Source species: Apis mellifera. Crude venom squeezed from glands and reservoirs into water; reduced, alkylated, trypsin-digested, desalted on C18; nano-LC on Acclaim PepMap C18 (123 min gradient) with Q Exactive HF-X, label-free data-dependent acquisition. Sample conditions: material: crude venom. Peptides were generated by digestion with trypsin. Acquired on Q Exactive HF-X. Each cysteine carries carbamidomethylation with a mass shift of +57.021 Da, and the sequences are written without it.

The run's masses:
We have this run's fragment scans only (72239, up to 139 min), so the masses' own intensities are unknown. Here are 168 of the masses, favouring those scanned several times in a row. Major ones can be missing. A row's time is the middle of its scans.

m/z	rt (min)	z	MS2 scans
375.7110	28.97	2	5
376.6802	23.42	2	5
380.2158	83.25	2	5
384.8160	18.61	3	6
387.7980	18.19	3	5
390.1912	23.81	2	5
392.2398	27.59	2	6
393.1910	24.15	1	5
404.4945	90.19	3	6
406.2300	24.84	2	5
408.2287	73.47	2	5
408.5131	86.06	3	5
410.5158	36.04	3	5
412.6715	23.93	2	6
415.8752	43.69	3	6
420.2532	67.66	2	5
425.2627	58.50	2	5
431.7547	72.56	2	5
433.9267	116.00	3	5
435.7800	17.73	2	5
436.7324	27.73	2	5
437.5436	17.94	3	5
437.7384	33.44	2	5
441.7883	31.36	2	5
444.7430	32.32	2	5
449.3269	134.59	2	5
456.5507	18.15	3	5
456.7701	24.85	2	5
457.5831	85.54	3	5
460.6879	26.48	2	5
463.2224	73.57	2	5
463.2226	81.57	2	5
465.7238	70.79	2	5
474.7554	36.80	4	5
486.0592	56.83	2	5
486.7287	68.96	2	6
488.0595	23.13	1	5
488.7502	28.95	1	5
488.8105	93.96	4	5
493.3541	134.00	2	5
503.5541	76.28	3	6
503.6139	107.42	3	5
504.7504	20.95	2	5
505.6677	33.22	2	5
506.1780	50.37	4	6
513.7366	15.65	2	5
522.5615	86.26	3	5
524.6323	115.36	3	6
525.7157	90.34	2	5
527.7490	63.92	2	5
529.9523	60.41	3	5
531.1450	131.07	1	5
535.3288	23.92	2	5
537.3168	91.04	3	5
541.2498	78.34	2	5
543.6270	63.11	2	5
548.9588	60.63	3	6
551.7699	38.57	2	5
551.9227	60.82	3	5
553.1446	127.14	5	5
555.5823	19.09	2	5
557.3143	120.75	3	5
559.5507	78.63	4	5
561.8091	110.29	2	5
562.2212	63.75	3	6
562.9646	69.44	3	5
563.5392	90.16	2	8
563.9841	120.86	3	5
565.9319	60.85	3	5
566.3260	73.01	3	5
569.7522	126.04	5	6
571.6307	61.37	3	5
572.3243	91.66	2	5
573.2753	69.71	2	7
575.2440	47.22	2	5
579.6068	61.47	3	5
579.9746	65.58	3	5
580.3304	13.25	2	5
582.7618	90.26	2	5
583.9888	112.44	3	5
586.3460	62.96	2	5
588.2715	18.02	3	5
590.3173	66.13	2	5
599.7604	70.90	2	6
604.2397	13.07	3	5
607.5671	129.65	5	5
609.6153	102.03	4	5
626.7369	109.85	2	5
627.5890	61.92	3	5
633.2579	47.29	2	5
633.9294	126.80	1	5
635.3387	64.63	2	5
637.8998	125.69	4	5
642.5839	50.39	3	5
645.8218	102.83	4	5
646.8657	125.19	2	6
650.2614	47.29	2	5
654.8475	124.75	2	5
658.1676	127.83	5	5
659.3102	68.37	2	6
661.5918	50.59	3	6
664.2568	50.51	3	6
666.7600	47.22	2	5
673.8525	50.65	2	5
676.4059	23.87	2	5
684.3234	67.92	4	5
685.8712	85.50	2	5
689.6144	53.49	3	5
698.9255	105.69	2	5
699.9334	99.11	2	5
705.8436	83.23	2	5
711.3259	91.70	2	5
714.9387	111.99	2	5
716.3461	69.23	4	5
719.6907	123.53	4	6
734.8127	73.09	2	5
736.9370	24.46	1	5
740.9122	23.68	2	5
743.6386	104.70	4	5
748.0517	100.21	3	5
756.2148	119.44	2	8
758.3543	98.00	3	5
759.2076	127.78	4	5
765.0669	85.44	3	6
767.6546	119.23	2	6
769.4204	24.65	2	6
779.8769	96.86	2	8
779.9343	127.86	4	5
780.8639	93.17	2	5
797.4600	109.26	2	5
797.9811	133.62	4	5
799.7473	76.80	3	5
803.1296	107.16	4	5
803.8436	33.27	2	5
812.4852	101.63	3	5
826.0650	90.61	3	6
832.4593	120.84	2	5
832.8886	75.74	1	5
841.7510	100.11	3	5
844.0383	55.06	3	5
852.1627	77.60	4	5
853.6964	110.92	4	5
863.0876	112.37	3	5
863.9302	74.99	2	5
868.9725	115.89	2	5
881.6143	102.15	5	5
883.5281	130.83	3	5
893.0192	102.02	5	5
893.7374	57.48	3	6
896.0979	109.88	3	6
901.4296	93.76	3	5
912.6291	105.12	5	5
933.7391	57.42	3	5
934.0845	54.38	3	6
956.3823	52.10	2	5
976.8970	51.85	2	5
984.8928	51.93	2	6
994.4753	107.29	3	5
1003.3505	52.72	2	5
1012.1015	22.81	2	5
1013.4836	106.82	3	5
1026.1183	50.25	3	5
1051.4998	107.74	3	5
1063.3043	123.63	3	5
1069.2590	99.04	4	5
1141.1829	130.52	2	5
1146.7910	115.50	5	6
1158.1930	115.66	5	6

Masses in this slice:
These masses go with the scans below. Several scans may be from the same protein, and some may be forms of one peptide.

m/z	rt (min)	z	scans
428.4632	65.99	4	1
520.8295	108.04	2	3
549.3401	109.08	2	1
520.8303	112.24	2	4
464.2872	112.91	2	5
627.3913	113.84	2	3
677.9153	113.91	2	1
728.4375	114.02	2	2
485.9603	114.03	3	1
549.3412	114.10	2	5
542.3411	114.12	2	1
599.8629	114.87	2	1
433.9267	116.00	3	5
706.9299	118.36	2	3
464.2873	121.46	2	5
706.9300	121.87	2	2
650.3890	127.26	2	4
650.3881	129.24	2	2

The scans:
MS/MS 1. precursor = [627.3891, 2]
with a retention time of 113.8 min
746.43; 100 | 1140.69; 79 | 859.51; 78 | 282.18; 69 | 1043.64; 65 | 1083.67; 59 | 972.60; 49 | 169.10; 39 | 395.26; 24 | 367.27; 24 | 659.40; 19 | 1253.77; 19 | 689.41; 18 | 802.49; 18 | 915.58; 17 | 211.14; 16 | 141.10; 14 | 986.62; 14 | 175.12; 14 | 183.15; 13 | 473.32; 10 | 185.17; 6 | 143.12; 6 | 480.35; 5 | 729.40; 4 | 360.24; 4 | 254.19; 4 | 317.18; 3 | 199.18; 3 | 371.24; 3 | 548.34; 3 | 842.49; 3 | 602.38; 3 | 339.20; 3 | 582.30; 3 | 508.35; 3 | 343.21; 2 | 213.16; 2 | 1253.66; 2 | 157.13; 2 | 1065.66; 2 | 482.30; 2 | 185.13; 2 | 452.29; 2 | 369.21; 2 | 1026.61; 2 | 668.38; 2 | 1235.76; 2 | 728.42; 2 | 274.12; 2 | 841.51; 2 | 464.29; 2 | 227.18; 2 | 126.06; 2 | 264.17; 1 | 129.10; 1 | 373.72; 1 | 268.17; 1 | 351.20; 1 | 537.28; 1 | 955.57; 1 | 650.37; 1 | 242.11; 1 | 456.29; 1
Labelled peaks: {"175.12": "y1 +R", "602.38": "y4 +WIK", "689.41": "y5 +S", "802.49": "y6 +I", "915.58": "y7 +L", "986.62": "y8 +A", "1083.67": "y9 +P", "268.17": "b3 +GLP", "339.20": "b4 +A", "452.29": "b5 +L", "1065.66": "y9-H2O", "143.12": "a2", "1253.77": "precursor"}
Possible identities: {"GLPALISWIKR": "99%"}
Protein: Melittin (MELT, P01501)

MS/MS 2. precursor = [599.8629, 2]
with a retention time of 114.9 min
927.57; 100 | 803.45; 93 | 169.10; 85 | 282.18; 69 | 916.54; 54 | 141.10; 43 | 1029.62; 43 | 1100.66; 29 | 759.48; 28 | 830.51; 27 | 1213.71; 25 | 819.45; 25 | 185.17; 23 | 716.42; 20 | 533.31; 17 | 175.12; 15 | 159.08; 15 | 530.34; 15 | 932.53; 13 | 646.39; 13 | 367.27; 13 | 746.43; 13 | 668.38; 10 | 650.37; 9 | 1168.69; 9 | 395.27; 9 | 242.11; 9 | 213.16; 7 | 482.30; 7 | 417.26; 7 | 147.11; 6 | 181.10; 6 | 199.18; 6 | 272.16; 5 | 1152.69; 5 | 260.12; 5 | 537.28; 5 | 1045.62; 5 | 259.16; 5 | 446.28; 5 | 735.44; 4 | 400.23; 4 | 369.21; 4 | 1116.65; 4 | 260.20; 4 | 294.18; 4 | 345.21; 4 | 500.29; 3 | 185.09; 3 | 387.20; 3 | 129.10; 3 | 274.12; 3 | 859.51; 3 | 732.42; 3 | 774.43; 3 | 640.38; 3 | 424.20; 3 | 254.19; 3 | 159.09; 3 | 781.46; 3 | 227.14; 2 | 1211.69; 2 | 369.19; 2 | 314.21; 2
Labelled peaks: {"147.11": "y1 +K", "260.20": "y2 +I", "446.28": "y3 +W", "533.31": "y4 +S", "646.39": "y5 +I", "759.48": "y6 +L", "830.51": "y7 +A", "927.57": "y8 +P", "159.08": "b2 +TG", "272.16": "b3 +L", "369.21": "b4 +P", "129.10": "y1-H2O", "735.44": "b8-H2O", "282.18": "LPA internal", "314.21": "LIS internal", "369.19": "ISW-H2O internal", "387.20": "ISW internal", "395.27": "LPAL internal", "482.30": "PALIS internal", "500.29": "LISW internal", "668.38": "PALISW internal", "159.09": "imm. W"}
Possible identities: {"TGLPALISWIK": "99%"}
Protein: Melittin (MELT, P01501)

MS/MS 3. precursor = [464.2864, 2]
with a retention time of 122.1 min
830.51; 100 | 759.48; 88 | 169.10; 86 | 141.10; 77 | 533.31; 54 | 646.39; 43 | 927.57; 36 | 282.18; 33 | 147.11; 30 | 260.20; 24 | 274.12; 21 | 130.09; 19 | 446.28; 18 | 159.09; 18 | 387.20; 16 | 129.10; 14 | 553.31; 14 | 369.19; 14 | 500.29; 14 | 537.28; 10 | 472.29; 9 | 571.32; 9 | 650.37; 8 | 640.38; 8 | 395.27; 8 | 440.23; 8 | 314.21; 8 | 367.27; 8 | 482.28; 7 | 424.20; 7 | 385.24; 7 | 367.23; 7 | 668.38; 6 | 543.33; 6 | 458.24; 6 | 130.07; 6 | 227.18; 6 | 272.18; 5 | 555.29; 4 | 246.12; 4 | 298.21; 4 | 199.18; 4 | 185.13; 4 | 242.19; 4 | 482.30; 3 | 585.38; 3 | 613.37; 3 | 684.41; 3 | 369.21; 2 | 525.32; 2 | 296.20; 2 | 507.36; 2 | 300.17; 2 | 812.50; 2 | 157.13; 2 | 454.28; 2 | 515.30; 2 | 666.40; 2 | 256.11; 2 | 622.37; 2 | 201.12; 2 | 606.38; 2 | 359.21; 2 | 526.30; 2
Relative to scan 2, the neutral mass is about 271.15 Da lighter. Recurring here: that scan's y1, y2, y3, y4, y5, y6 and y7.
Labelled peaks: {"147.11": "y1 +K", "260.20": "y2 +I", "446.28": "y3 +W", "533.31": "y4 +S", "646.39": "y5 +I", "759.48": "y6 +L", "830.51": "y7 +A", "169.10": "b2 +PA", "282.18": "b3 +L", "395.27": "b4 +I", "482.30": "b5 +S", "668.38": "b6 +W", "129.10": "y1-H2O", "130.09": "y1-NH3", "242.19": "y2-H2O", "515.30": "y4-H2O", "812.50": "y7-H2O", "650.37": "b6-H2O", "141.10": "a2", "367.27": "a4", "640.38": "a6", "927.57": "precursor", "157.13": "AL-CO internal", "185.13": "AL internal", "199.18": "LI-CO internal", "201.12": "IS internal", "227.18": "LI internal", "246.12": "SW-CO internal", "256.11": "SW-H2O internal", "272.18": "WI-CO internal", "274.12": "SW internal", "296.20": "LIS-H2O internal", "298.21": "ALI internal", "300.17": "WI internal", "314.21": "LIS internal", "369.19": "ISW-H2O internal", "385.24": "ALIS internal", "387.20": "ISW internal", "500.29": "LISW internal", "159.09": "imm. W"}
Possible identities: {"PALISWIK": "99%"}
Protein: Melittin (MELT, P01501)

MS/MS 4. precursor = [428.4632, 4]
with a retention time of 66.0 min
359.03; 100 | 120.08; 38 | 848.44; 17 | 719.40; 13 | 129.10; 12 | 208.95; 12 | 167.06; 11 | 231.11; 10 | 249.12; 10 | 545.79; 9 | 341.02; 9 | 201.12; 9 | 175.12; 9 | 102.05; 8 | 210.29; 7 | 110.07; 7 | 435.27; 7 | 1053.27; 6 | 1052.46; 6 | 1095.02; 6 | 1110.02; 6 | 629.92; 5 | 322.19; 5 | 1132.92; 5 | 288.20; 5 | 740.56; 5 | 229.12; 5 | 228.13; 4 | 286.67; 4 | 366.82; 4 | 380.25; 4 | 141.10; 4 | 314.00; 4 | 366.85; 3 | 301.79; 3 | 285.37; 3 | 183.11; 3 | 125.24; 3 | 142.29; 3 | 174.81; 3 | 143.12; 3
Labelled peaks: {"175.12": "y1 +R", "322.19": "y2 +F", "435.27": "y3 +L", "286.67": "y4++ +H", "719.40": "y5 +F", "848.44": "y6 +E", "545.79": "y8++ +NK", "229.12": "b2 +VE", "201.12": "a2", "102.05": "imm. E", "110.07": "imm. H", "120.08": "imm. F"}
Possible identities: {"VEFEDNKEFHLFR isolated at M+1": "99%"}
Protein: 10 kDa heat shock protein, mitochondrial (552531, A0A7M7RB30)

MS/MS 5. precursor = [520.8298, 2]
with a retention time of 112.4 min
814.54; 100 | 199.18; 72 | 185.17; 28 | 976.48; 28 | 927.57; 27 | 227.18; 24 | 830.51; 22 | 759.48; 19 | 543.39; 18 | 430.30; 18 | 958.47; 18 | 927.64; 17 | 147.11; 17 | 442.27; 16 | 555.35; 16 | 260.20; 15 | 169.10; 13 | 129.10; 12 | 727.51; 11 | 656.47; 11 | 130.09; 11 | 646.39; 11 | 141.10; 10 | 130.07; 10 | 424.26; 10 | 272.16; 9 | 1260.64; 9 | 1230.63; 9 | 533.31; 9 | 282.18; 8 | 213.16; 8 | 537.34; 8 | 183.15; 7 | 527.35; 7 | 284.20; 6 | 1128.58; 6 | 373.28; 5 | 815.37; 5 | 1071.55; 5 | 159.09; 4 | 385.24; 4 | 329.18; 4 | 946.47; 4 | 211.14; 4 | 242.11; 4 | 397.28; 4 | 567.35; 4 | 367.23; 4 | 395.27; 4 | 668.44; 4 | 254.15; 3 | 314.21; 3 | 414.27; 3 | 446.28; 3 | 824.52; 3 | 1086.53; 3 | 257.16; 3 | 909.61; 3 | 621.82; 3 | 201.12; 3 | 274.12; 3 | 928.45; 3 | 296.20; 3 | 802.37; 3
Compared with scan 3, this peptide measures about 113.09 Da heavier. Shared peaks include scan 3's y1, y2, y3, y4, y5, y6 and y7. Moved by the same mass: scan 3's b2 to 282.18 (b3 here), b3 to 395.27 (b4 here).
Labelled peaks: {"147.11": "y1 +K", "260.20": "y2 +I", "446.28": "y3 +W", "533.31": "y4 +S", "646.39": "y5 +I", "759.48": "y6 +L", "830.51": "y7 +A", "927.57": "y8 +P", "211.14": "b2 +LP", "282.18": "b3 +A", "395.27": "b4 +L", "129.10": "y1-H2O", "130.09": "y1-NH3", "183.15": "a2", "296.20": "LIS-H2O internal", "314.21": "LIS internal", "385.24": "ALIS internal", "159.09": "imm. W"}
Possible identities: {"LPALISWIK": "99%"}
Protein: Melittin (MELT, P01501)

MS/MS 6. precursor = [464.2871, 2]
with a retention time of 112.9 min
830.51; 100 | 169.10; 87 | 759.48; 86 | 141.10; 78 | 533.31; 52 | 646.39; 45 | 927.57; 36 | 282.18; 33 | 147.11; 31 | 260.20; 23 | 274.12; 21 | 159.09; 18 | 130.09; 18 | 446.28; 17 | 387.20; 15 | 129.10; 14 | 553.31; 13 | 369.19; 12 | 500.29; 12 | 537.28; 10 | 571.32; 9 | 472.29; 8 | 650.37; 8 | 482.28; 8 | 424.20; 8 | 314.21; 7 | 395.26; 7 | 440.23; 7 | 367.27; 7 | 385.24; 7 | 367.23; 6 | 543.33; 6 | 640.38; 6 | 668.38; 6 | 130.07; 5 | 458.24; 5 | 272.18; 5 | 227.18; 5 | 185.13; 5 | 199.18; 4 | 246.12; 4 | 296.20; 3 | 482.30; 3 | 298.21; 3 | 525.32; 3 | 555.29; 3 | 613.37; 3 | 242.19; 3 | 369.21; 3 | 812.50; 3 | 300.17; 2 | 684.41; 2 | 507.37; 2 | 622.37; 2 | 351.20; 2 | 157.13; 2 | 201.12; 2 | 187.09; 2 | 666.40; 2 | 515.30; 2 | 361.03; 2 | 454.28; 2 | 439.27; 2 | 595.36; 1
Same precursor as scan 3, but 9 min earlier. The peaks in common include that scan's b6, y1, y2, y3, y4, y5, y6 and y7.
Labelled peaks: {"147.11": "y1 +K", "260.20": "y2 +I", "446.28": "y3 +W", "533.31": "y4 +S", "646.39": "y5 +I", "759.48": "y6 +L", "830.51": "y7 +A", "169.10": "b2 +PA", "282.18": "b3 +L", "395.26": "b4 +I", "482.30": "b5 +S", "668.38": "b6 +W", "129.10": "y1-H2O", "130.09": "y1-NH3", "242.19": "y2-H2O", "515.30": "y4-H2O", "812.50": "y7-H2O", "650.37": "b6-H2O", "141.10": "a2", "367.27": "a4", "640.38": "a6", "927.57": "precursor", "157.13": "AL-CO internal", "185.13": "AL internal", "199.18": "LI-CO internal", "201.12": "IS internal", "227.18": "LI internal", "246.12": "SW-CO internal", "272.18": "WI-CO internal", "274.12": "SW internal", "296.20": "LIS-H2O internal", "298.21": "ALI internal", "300.17": "WI internal", "314.21": "LIS internal", "369.19": "ISW-H2O internal", "385.24": "ALIS internal", "387.20": "ISW internal", "500.29": "LISW internal", "159.09": "imm. W"}
Possible identities: {"PALISWIK": "99%"}
Protein: Melittin (MELT, P01501)

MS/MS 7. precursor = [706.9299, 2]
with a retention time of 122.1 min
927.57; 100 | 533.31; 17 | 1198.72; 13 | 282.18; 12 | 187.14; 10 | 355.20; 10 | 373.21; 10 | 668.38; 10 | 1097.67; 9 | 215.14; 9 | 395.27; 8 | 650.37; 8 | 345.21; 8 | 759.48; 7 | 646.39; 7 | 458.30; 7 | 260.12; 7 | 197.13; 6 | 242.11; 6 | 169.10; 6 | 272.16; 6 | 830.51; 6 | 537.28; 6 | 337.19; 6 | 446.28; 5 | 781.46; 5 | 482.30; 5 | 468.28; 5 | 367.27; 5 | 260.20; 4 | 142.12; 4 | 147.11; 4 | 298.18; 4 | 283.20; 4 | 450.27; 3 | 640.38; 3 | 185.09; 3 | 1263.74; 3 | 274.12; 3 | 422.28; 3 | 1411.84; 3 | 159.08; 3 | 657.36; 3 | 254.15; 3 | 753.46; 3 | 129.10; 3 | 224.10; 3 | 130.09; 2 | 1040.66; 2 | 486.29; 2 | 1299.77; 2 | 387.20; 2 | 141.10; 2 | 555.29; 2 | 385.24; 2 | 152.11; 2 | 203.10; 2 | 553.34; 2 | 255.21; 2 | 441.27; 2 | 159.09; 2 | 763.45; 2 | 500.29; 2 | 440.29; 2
Compared with scan 2, the neutral mass is about 214.13 Da heavier. The peaks in common include scan 2's y1, y2, y3, y4, y5, y6, y7 and y8. Shifted by that mass: scan 2's b2 to 373.21 (b4 here), b3 to 486.29 (b5 here).
Labelled peaks: {"147.11": "y1 +K", "260.20": "y2 +I", "446.28": "y3 +W", "533.31": "y4 +S", "646.39": "y5 +I", "759.48": "y6 +L", "830.51": "y7 +A", "927.57": "y8 +P", "1040.66": "y9 +L", "1097.67": "y10 +G", "1198.72": "y11 +T", "1299.77": "y12 +T", "215.14": "b2 +LT", "373.21": "b4 +TG", "486.29": "b5 +L", "129.10": "y1-H2O", "130.09": "y1-NH3", "197.13": "b2-H2O", "298.18": "b3-H2O", "355.20": "b4-H2O", "468.28": "b5-H2O", "187.14": "a2", "345.21": "a4", "458.30": "a5", "141.10": "PA-CO internal", "159.08": "TG internal", "169.10": "PA internal", "185.09": "TT-H2O internal", "203.10": "TT internal", "242.11": "TTG-H2O internal", "254.15": "TGL-H2O internal", "260.12": "TTG internal", "272.16": "TGL internal", "274.12": "SW internal", "282.18": "LPA internal", "385.24": "ALIS internal", "387.20": "ISW internal", "395.27": "LPAL internal", "482.30": "PALIS internal", "500.29": "LISW internal", "668.38": "PALISW internal", "159.09": "imm. W"}
Possible identities: {"LTTGLPALISWIK": "99%"}
Protein: Melittin (MELT, P01501)

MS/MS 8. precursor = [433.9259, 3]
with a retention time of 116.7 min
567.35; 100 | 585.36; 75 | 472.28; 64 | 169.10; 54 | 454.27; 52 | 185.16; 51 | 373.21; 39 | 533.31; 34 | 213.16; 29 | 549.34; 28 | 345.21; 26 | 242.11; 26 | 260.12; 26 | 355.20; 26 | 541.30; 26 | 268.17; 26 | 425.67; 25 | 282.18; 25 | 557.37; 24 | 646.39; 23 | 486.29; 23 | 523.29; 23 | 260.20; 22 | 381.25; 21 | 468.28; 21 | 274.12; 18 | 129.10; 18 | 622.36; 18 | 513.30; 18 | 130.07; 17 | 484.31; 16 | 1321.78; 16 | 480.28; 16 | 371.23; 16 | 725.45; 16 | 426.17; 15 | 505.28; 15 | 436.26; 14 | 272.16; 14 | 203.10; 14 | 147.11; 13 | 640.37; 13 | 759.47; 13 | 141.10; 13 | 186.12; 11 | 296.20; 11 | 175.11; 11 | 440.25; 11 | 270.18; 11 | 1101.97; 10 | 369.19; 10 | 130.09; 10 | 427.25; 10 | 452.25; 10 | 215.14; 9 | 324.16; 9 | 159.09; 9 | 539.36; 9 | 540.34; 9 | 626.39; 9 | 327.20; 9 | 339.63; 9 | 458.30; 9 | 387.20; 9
Compared with scan 2, this peptide measures about 101.04 Da heavier. Recurring here: scan 2's y1, y2, y4, y5 and y6. Shifted by that mass: that scan's b2 to 260.12 (b3 here), b3 to 373.21 (b4 here).
Labelled peaks: {"147.11": "y1 +K", "260.20": "y2 +I", "533.31": "y4 +SW", "646.39": "y5 +I", "759.47": "y6 +L", "549.34": "y10++", "203.10": "b2 +TT", "260.12": "b3 +G", "373.21": "b4 +L", "541.30": "b6 +PA", "129.10": "y1-H2O", "130.09": "y1-NH3", "242.11": "b3-H2O", "355.20": "b4-H2O", "452.25": "b5-H2O", "523.29": "b6-H2O", "175.11": "a2", "345.21": "a4", "513.30": "a6", "268.17": "GLP internal", "272.16": "TGL internal", "282.18": "LPA internal", "369.19": "ISW-H2O internal", "387.20": "ISW internal", "159.09": "imm. W"}
Possible identities: {"TTGLPALISWIK": "99%"}
Protein: Melittin (MELT, P01501)

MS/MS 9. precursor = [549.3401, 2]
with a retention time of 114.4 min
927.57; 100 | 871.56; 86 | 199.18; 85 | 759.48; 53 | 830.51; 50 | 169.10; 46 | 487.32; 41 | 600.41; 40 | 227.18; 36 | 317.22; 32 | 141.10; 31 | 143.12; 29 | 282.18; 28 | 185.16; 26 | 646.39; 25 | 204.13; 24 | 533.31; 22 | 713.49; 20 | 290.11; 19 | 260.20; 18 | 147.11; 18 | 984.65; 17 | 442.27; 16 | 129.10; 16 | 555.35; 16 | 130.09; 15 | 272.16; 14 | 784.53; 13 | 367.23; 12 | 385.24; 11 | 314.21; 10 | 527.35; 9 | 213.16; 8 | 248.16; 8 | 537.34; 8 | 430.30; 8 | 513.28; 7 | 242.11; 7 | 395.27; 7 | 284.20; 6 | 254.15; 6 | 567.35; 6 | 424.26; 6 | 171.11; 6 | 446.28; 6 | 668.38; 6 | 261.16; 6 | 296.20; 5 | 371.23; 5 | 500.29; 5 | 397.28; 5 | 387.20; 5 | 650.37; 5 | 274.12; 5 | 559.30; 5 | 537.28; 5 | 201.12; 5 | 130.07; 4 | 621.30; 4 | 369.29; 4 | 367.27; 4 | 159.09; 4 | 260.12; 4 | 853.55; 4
Compared with scan 5, this peptide measures about 57.02 Da heavier. Recurring here: scan 5's y1, y2, y3, y4, y5, y6, y7 and y8.
Labelled peaks: {"147.11": "y1 +K", "260.20": "y2 +I", "446.28": "y3 +W", "533.31": "y4 +S", "646.39": "y5 +I", "759.48": "y6 +L", "830.51": "y7 +A", "927.57": "y8 +P", "171.11": "b2 +GL", "129.10": "y1-H2O", "130.09": "y1-NH3", "143.12": "a2", "282.18": "LPA internal", "296.20": "LIS-H2O internal", "314.21": "LIS internal", "385.24": "ALIS internal", "387.20": "ISW internal", "395.27": "LPAL internal", "500.29": "LISW internal", "668.38": "PALISW internal", "159.09": "imm. W"}
Possible identities: {"GLPALISWIK": "99%"}
Protein: Melittin (MELT, P01501)

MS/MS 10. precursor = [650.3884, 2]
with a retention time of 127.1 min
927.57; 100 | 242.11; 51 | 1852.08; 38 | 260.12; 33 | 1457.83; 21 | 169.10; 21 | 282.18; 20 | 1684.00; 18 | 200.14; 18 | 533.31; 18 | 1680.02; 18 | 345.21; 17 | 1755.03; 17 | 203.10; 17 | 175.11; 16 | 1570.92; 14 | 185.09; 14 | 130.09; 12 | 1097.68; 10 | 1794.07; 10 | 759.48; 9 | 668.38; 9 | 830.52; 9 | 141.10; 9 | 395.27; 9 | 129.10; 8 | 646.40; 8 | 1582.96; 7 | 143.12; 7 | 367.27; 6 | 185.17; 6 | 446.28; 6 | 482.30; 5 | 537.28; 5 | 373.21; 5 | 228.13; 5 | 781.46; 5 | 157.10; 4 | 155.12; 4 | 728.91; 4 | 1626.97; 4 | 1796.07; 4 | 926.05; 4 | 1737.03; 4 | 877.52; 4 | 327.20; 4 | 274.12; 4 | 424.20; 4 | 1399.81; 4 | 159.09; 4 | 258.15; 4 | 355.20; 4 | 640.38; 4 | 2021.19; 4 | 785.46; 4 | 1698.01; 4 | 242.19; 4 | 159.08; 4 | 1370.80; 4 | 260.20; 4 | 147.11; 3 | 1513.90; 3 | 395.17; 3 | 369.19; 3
The same neutral mass as scan 8, in a different charge state, but 10 min later. Recurring here: that scan's b2, b3, b4, y1, y2, y4, y5 and y6.
Labelled peaks: {"147.11": "y1 +K", "260.20": "y2 +I", "446.28": "y3 +W", "533.31": "y4 +S", "646.40": "y5 +I", "759.48": "y6 +L", "830.52": "y7 +A", "927.57": "y8 +P", "1097.68": "y10 +GL", "203.10": "b2 +TT", "260.12": "b3 +G", "373.21": "b4 +L", "129.10": "y1-H2O", "130.09": "y1-NH3", "242.19": "y2-H2O", "185.09": "b2-H2O", "242.11": "b3-H2O", "355.20": "b4-H2O", "175.11": "a2", "345.21": "a4", "141.10": "PA-CO internal", "159.08": "TG internal", "169.10": "PA internal", "274.12": "SW internal", "282.18": "LPA internal", "395.27": "LPAL internal", "482.30": "PALIS internal", "668.38": "PALISW internal", "159.09": "imm. W"}
Possible identities: {"TTGLPALISWIK": "99%"}
Protein: Melittin (MELT, P01501)

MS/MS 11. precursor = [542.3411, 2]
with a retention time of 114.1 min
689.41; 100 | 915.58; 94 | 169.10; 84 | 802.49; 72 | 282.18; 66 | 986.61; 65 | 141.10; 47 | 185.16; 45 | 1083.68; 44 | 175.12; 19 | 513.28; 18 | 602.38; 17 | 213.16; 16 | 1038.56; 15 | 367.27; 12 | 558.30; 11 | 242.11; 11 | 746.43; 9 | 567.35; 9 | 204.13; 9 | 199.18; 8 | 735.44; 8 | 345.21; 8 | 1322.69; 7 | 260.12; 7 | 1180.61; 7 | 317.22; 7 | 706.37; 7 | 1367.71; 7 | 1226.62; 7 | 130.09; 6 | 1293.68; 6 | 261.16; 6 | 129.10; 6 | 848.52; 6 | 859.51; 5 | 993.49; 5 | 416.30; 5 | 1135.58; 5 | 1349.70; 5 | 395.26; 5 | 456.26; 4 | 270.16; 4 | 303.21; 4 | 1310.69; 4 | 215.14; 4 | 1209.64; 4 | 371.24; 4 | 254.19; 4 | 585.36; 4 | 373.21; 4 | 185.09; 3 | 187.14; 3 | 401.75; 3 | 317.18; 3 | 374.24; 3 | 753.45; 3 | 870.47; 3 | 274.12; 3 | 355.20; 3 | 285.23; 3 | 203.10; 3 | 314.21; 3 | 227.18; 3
Against scan 6, this peptide measures about 156.11 Da heavier. Shared peaks include that scan's b2, b3 and b4. Moved by the same mass: scan 6's y1 to 303.21 (y2 here), y2 to 416.30 (y3 here), y3 to 602.38 (y4 here), y4 to 689.41 (y5 here), y5 to 802.49 (y6 here).
Labelled peaks: {"175.12": "y1 +R", "303.21": "y2 +K", "416.30": "y3 +I", "602.38": "y4 +W", "689.41": "y5 +S", "345.21": "y5++", "802.49": "y6 +I", "401.75": "y6++", "915.58": "y7 +L", "986.61": "y8 +A", "169.10": "b2 +PA", "282.18": "b3 +L", "395.26": "b4 +I", "141.10": "a2", "254.19": "a3", "367.27": "a4", "199.18": "LI-CO internal", "227.18": "LI internal", "274.12": "SW internal", "314.21": "LIS internal"}
Possible identities: {"PALISWIKR": "90%"}
Protein: Melittin (MELT, P01501)

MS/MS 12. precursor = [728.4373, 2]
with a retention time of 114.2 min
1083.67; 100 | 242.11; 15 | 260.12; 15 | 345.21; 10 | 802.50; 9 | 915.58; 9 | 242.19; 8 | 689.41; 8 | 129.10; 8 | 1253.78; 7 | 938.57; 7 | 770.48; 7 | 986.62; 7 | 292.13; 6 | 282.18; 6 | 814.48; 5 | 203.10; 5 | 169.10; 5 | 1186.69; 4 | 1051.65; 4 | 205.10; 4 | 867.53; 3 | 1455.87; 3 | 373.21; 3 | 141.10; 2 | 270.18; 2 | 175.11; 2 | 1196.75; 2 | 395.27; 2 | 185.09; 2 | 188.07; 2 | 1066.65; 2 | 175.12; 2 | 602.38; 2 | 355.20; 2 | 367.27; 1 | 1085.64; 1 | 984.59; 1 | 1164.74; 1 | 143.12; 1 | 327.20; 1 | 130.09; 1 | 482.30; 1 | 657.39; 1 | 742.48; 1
Against scan 10, this peptide measures about 156.10 Da heavier. Shared peaks include that scan's b2, b3 and b4. Moved by the same mass: scan 10's y3 to 602.38 (y4 here), y4 to 689.41 (y5 here), y5 to 802.50 (y6 here), y6 to 915.58 (y7 here), y7 to 986.62 (y8 here).
Labelled peaks: {"175.12": "y1 +R", "602.38": "y4 +WIK", "689.41": "y5 +S", "802.50": "y6 +I", "915.58": "y7 +L", "986.62": "y8 +A", "1083.67": "y9 +P", "1196.75": "y10 +L", "1253.78": "y11 +G", "203.10": "b2 +TT", "260.12": "b3 +G", "373.21": "b4 +L", "1066.65": "y9-NH3", "185.09": "b2-H2O", "242.11": "b3-H2O", "355.20": "b4-H2O", "175.11": "a2", "345.21": "a4", "1455.87": "precursor", "141.10": "PA-CO internal", "169.10": "PA internal", "242.19": "IK internal", "282.18": "LPA internal", "395.27": "LPAL internal", "482.30": "PALIS internal"}
Possible identities: {"TTGLPALISWIKR": "99%"}
Protein: Melittin (MELT, P01501)

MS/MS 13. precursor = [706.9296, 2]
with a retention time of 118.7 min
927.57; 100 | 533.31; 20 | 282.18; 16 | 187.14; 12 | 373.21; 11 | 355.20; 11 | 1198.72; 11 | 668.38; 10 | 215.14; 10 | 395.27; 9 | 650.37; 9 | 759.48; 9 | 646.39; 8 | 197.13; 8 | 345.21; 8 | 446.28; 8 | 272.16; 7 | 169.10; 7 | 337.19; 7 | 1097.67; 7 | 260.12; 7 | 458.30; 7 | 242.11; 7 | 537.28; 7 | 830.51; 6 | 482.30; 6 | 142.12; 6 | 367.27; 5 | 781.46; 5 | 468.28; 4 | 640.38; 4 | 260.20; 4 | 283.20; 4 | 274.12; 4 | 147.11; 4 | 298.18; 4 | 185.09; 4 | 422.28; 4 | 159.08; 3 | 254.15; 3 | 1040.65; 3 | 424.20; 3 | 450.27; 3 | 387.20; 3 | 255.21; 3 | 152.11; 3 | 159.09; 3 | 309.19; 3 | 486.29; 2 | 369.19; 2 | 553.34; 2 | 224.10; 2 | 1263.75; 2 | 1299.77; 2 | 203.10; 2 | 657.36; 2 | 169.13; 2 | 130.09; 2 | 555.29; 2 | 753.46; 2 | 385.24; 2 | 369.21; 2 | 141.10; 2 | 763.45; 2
The same precursor as scan 7, but 3 min earlier. Recurring here: that scan's y5, y6, y7, y8, y9, y10, y11 and y12.
Labelled peaks: {"147.11": "y1 +K", "260.20": "y2 +I", "446.28": "y3 +W", "533.31": "y4 +S", "646.39": "y5 +I", "759.48": "y6 +L", "830.51": "y7 +A", "927.57": "y8 +P", "1040.65": "y9 +L", "1097.67": "y10 +G", "1198.72": "y11 +T", "1299.77": "y12 +T", "215.14": "b2 +LT", "373.21": "b4 +TG", "486.29": "b5 +L", "130.09": "y1-NH3", "197.13": "b2-H2O", "298.18": "b3-H2O", "355.20": "b4-H2O", "468.28": "b5-H2O", "187.14": "a2", "345.21": "a4", "458.30": "a5", "141.10": "PA-CO internal", "159.08": "TG internal", "169.10": "PA internal", "185.09": "TT-H2O internal", "203.10": "TT internal", "242.11": "TTG-H2O internal", "254.15": "TGL-H2O internal", "260.12": "TTG internal", "272.16": "TGL internal", "274.12": "SW internal", "282.18": "LPA internal", "369.19": "ISW-H2O internal", "369.21": "TGLP internal", "385.24": "ALIS internal", "387.20": "ISW internal", "395.27": "LPAL internal", "482.30": "PALIS internal", "668.38": "PALISW internal", "159.09": "imm. W"}
Possible identities: {"LTTGLPALISWIK": "99%"}
Protein: Melittin (MELT, P01501)

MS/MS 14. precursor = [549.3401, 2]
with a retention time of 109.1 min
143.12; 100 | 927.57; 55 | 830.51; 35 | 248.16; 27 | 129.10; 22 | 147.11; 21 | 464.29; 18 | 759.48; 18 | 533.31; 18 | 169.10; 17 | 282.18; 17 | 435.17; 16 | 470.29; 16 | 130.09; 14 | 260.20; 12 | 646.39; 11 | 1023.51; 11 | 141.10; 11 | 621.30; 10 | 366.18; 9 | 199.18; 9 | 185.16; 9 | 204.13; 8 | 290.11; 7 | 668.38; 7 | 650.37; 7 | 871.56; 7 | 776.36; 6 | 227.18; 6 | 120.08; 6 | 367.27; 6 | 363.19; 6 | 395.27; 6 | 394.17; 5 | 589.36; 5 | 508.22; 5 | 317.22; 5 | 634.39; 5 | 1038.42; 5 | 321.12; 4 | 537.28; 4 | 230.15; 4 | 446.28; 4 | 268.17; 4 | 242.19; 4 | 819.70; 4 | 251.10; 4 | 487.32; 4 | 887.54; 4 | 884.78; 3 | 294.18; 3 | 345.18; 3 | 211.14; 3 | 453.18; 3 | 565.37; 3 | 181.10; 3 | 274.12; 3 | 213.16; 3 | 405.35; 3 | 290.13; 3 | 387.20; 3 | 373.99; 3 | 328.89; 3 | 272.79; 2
The same precursor as scan 9, but 5 min earlier. Shared peaks include that scan's y1, y2, y3, y4, y5, y6, y7 and y8.
Labelled peaks: {"147.11": "y1 +K", "260.20": "y2 +I", "446.28": "y3 +W", "533.31": "y4 +S", "646.39": "y5 +I", "759.48": "y6 +L", "830.51": "y7 +A", "927.57": "y8 +P", "464.29": "y8++", "268.17": "b3 +GLP", "565.37": "b6 +ALI", "129.10": "y1-H2O", "130.09": "y1-NH3", "242.19": "y2-H2O", "634.39": "b7-H2O", "143.12": "a2", "141.10": "PA-CO internal", "169.10": "PA internal", "199.18": "LI-CO internal", "211.14": "LP internal", "227.18": "LI internal", "274.12": "SW internal", "282.18": "LPA internal", "387.20": "ISW internal", "395.27": "LPAL internal", "668.38": "PALISW internal"}
Possible identities: {"GLPALISWIK": "99%"}
Protein: Melittin (MELT, P01501)

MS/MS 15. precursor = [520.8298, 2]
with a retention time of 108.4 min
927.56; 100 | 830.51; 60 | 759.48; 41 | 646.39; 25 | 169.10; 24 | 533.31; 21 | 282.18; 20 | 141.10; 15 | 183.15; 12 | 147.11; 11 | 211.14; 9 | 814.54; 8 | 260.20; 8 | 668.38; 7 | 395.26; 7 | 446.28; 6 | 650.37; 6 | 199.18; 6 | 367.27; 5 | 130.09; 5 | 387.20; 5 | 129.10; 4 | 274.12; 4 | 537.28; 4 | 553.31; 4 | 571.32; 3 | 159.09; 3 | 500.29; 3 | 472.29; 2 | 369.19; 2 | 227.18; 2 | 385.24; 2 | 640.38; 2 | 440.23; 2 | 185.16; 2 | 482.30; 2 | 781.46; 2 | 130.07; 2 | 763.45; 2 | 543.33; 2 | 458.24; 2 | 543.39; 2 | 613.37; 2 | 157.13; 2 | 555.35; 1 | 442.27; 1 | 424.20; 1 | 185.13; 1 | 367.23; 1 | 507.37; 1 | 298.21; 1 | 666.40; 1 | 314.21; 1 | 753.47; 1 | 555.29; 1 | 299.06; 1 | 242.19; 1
The same precursor as scan 5, but 4 min earlier. The peaks in common include scan 5's y1, y2, y3, y4, y5, y6, y7 and y8.
Labelled peaks: {"147.11": "y1 +K", "260.20": "y2 +I", "446.28": "y3 +W", "533.31": "y4 +S", "646.39": "y5 +I", "759.48": "y6 +L", "830.51": "y7 +A", "927.56": "y8 +P", "211.14": "b2 +LP", "282.18": "b3 +A", "395.26": "b4 +L", "781.46": "b7 +ISW", "129.10": "y1-H2O", "130.09": "y1-NH3", "242.19": "y2-H2O", "763.45": "b7-H2O", "183.15": "a2", "367.27": "a4", "753.47": "a7", "141.10": "PA-CO internal", "157.13": "AL-CO internal", "169.10": "PA internal", "185.13": "AL internal", "199.18": "LI-CO internal", "227.18": "LI internal", "274.12": "SW internal", "298.21": "ALI internal", "314.21": "LIS internal", "369.19": "ISW-H2O internal", "385.24": "ALIS internal", "387.20": "ISW internal", "482.30": "PALIS internal", "500.29": "LISW internal", "668.38": "PALISW internal", "159.09": "imm. W"}
Possible identities: {"LPALISWIK": "99%"}
Protein: Melittin (MELT, P01501)

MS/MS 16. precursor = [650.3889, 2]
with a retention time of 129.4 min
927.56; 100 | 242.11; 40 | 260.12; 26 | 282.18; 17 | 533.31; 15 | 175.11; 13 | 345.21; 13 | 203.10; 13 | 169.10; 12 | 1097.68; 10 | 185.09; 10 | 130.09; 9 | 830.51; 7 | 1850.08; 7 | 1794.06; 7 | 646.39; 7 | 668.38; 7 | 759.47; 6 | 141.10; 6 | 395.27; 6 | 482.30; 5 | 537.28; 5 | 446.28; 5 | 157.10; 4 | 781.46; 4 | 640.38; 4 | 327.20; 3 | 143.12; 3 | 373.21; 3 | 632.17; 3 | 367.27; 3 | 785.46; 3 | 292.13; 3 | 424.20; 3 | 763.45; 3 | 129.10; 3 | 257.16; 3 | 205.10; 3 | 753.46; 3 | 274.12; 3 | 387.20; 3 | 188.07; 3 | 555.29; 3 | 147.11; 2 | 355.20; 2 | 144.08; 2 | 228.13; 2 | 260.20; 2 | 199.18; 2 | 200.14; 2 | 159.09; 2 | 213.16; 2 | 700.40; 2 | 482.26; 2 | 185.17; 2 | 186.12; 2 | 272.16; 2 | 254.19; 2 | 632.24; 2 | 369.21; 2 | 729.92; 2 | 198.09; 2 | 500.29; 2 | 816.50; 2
Same precursor as scan 10, but 2 min later. The peaks in common include that scan's y2, y3, y4, y5, y6, y7, y8 and y10.
Labelled peaks: {"147.11": "y1 +K", "260.20": "y2 +I", "446.28": "y3 +W", "533.31": "y4 +S", "646.39": "y5 +I", "759.47": "y6 +L", "830.51": "y7 +A", "927.56": "y8 +P", "1097.68": "y10 +GL", "203.10": "b2 +TT", "260.12": "b3 +G", "373.21": "b4 +L", "129.10": "y1-H2O", "130.09": "y1-NH3", "185.09": "b2-H2O", "242.11": "b3-H2O", "355.20": "b4-H2O", "175.11": "a2", "345.21": "a4", "141.10": "PA-CO internal", "169.10": "PA internal", "272.16": "TGL internal", "274.12": "SW internal", "282.18": "LPA internal", "369.21": "TGLP internal", "387.20": "ISW internal", "395.27": "LPAL internal", "482.30": "PALIS internal", "500.29": "LISW internal", "668.38": "PALISW internal", "159.09": "imm. W"}
Possible identities: {"TTGLPALISWIK": "99%"}
Protein: Melittin (MELT, P01501)

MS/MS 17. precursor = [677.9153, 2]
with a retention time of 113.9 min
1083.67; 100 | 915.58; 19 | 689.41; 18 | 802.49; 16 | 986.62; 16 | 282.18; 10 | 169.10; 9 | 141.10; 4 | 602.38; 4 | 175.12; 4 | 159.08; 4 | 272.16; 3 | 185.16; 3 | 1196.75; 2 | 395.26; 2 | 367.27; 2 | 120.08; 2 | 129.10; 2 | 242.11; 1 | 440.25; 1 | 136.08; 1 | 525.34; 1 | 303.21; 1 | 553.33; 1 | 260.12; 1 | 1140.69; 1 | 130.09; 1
Relative to scan 12, the neutral mass is about 101.04 Da lighter. The peaks in common include that scan's y1, y4, y5, y6, y7, y8, y9 and y10. Shifted by that mass: that scan's b3 to 159.08 (b2 here), b4 to 272.16 (b3 here).
Labelled peaks: {"175.12": "y1 +R", "303.21": "y2 +K", "602.38": "y4 +WI", "689.41": "y5 +S", "802.49": "y6 +I", "915.58": "y7 +L", "986.62": "y8 +A", "1083.67": "y9 +P", "1196.75": "y10 +L", "159.08": "b2 +TG", "272.16": "b3 +L", "440.25": "b5 +PA", "553.33": "b6 +L", "525.34": "a6", "141.10": "PA-CO internal", "169.10": "PA internal", "282.18": "LPA internal", "395.26": "LPAL internal"}
Possible identities: {"TGLPALISWIKR": "99%"}
Protein: Melittin (MELT, P01501)

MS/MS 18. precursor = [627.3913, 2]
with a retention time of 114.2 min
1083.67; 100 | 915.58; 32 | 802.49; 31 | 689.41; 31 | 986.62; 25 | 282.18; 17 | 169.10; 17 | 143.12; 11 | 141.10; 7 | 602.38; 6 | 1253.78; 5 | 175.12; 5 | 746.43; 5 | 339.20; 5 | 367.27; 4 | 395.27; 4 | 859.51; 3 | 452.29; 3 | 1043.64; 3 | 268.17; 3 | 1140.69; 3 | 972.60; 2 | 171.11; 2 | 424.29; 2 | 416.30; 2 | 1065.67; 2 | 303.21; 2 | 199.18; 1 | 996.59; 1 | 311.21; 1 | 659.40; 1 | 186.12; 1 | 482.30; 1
The same precursor as scan 1 and at about the same time. Shared peaks include scan 1's b5, y1, y4, y5, y6, y7, y8 and y9.
Labelled peaks: {"175.12": "y1 +R", "303.21": "y2 +K", "416.30": "y3 +I", "602.38": "y4 +W", "689.41": "y5 +S", "802.49": "y6 +I", "915.58": "y7 +L", "986.62": "y8 +A", "1083.67": "y9 +P", "171.11": "b2 +GL", "268.17": "b3 +P", "339.20": "b4 +A", "452.29": "b5 +L", "1065.67": "y9-H2O", "143.12": "a2", "311.21": "a4", "424.29": "a5", "1253.78": "precursor", "141.10": "PA-CO internal", "169.10": "PA internal", "282.18": "LPA internal", "395.27": "LPAL internal", "482.30": "PALIS internal"}
Possible identities: {"GLPALISWIKR": "99%"}
Protein: Melittin (MELT, P01501)

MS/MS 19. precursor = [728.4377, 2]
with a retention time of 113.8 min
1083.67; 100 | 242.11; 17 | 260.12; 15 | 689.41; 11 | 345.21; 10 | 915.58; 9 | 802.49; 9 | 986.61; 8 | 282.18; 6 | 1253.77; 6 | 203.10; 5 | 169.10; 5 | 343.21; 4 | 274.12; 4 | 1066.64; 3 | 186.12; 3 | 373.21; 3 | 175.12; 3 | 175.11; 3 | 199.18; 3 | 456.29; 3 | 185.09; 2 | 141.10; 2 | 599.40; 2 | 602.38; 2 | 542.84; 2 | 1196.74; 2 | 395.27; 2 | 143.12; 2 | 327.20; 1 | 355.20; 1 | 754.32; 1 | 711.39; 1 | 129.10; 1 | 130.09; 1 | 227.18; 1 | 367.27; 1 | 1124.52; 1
Same precursor as scan 12 and at about the same time. The peaks in common include scan 12's y4, y5, y6, y7, y8, y9, y10 and y11.
Labelled peaks: {"175.12": "y1 +R", "602.38": "y4 +WIK", "689.41": "y5 +S", "802.49": "y6 +I", "915.58": "y7 +L", "986.61": "y8 +A", "1083.67": "y9 +P", "1196.74": "y10 +L", "1253.77": "y11 +G", "203.10": "b2 +TT", "260.12": "b3 +G", "373.21": "b4 +L", "1066.64": "y9-NH3", "185.09": "b2-H2O", "242.11": "b3-H2O", "355.20": "b4-H2O", "175.11": "a2", "345.21": "a4", "141.10": "PA-CO internal", "169.10": "PA internal", "199.18": "LI-CO internal", "227.18": "LI internal", "274.12": "SW internal", "282.18": "LPA internal", "395.27": "LPAL internal"}
Possible identities: {"TTGLPALISWIKR": "99%"}
Protein: Melittin (MELT, P01501)

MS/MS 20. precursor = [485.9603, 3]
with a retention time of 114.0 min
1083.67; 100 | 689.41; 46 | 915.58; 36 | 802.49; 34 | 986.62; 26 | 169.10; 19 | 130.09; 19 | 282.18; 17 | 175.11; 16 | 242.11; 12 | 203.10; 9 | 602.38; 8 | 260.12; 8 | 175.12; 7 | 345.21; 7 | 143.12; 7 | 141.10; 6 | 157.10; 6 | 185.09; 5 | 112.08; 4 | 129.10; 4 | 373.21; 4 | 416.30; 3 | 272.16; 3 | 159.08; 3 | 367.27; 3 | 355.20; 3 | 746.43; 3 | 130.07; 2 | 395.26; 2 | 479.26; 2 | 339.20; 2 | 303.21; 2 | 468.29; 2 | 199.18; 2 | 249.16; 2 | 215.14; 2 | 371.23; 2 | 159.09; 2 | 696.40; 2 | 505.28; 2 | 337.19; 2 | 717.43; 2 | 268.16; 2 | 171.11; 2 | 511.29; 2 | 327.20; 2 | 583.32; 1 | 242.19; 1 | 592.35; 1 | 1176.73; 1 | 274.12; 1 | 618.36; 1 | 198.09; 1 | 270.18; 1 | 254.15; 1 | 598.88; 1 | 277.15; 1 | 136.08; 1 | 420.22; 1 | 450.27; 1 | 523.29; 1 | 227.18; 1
Same neutral mass as scan 12, at another charge and at about the same time. Shared peaks include scan 12's b4, y1, y4, y5, y6, y7, y8 and y9.
Labelled peaks: {"175.12": "y1 +R", "303.21": "y2 +K", "416.30": "y3 +I", "602.38": "y4 +W", "689.41": "y5 +S", "345.21": "y5++", "802.49": "y6 +I", "915.58": "y7 +L", "986.62": "y8 +A", "1083.67": "y9 +P", "598.88": "y10++ +L", "203.10": "b2 +TT", "260.12": "b3 +G", "373.21": "b4 +L", "185.09": "b2-H2O", "242.11": "b3-H2O", "355.20": "b4-H2O", "523.29": "b6-H2O", "175.11": "a2", "141.10": "PA-CO internal", "143.12": "GL-CO internal", "159.08": "TG internal", "169.10": "PA internal", "171.11": "GL internal", "199.18": "LI-CO internal", "227.18": "LI internal", "242.19": "IK internal", "254.15": "TGL-H2O internal", "268.16": "GLP internal", "272.16": "TGL internal", "274.12": "SW internal", "282.18": "LPA internal", "339.20": "GLPA internal", "395.26": "LPAL internal", "159.09": "imm. W"}
Possible identities: {"TTGLPALISWIKR": "99%"}
Protein: Melittin (MELT, P01501)

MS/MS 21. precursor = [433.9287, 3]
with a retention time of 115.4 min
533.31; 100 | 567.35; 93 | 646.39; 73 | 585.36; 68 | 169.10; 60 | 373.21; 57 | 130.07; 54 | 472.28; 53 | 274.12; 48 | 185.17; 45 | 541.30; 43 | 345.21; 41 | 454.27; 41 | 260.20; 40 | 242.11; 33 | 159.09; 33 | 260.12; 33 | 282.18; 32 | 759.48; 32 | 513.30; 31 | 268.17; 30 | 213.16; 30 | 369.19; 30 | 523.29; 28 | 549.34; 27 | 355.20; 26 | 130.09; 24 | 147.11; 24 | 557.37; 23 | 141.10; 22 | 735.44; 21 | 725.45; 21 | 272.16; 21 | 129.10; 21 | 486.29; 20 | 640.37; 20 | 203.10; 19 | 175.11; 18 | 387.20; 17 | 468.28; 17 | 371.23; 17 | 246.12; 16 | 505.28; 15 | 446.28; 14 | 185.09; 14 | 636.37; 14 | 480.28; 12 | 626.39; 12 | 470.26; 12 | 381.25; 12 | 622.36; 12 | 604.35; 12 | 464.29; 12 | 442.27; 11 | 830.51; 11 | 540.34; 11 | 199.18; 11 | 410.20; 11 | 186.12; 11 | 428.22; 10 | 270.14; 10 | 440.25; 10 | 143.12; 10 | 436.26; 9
Same neutral mass as scan 16, at another charge, but 14 min earlier. Shared peaks include scan 16's b4, y1, y2, y3, y4, y5, y6 and y7.
Labelled peaks: {"147.11": "y1 +K", "260.20": "y2 +I", "446.28": "y3 +W", "533.31": "y4 +S", "646.39": "y5 +I", "759.48": "y6 +L", "830.51": "y7 +A", "464.29": "y8++ +P", "549.34": "y10++ +GL", "203.10": "b2 +TT", "260.12": "b3 +G", "373.21": "b4 +L", "470.26": "b5 +P", "541.30": "b6 +A", "129.10": "y1-H2O", "130.09": "y1-NH3", "540.34": "y10-H2O++", "185.09": "b2-H2O", "242.11": "b3-H2O", "355.20": "b4-H2O", "523.29": "b6-H2O", "636.37": "b7-H2O", "175.11": "a2", "345.21": "a4", "442.27": "a5", "513.30": "a6", "268.17": "GLP internal", "272.16": "TGL internal", "282.18": "LPA internal", "369.19": "ISW-H2O internal", "387.20": "ISW internal", "159.09": "imm. W"}
Possible identities: {"TTGLPALISWIK": "99%"}
Protein: Melittin (MELT, P01501)

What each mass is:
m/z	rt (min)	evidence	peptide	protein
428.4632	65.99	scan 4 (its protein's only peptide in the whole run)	VEFEDNKEFHLFR isolated at M+1	10 kDa heat shock protein, mitochondrial (A0A7M7RB30) (rests on one peptide)
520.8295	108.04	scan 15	LPALISWIK	MELT
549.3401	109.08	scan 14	GLPALISWIK	MELT
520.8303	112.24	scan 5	LPALISWIK	MELT
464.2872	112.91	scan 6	PALISWIK	MELT
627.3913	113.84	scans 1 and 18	GLPALISWIKR	MELT
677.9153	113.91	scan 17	TGLPALISWIKR	MELT
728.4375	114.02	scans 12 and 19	TTGLPALISWIKR	MELT
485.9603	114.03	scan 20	TTGLPALISWIKR	MELT
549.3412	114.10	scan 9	GLPALISWIK	MELT
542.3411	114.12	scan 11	PALISWIKR	MELT
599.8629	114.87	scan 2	TGLPALISWIK	MELT
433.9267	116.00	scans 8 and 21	TTGLPALISWIK	MELT
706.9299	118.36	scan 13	LTTGLPALISWIK	MELT
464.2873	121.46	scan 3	PALISWIK	MELT
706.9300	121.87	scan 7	LTTGLPALISWIK	MELT
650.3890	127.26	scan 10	TTGLPALISWIK	MELT
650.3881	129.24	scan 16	TTGLPALISWIK	MELT

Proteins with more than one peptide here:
- Scans 1, 2, 3, 5, 6, 7, 8, 9, 10, 11, 12, 13, 14, 15, 16, 17, 18, 19, 20 and 21: 10 peptides of Melittin (MELT, P01501). These scans cover residues 52-65 of its 70 residues.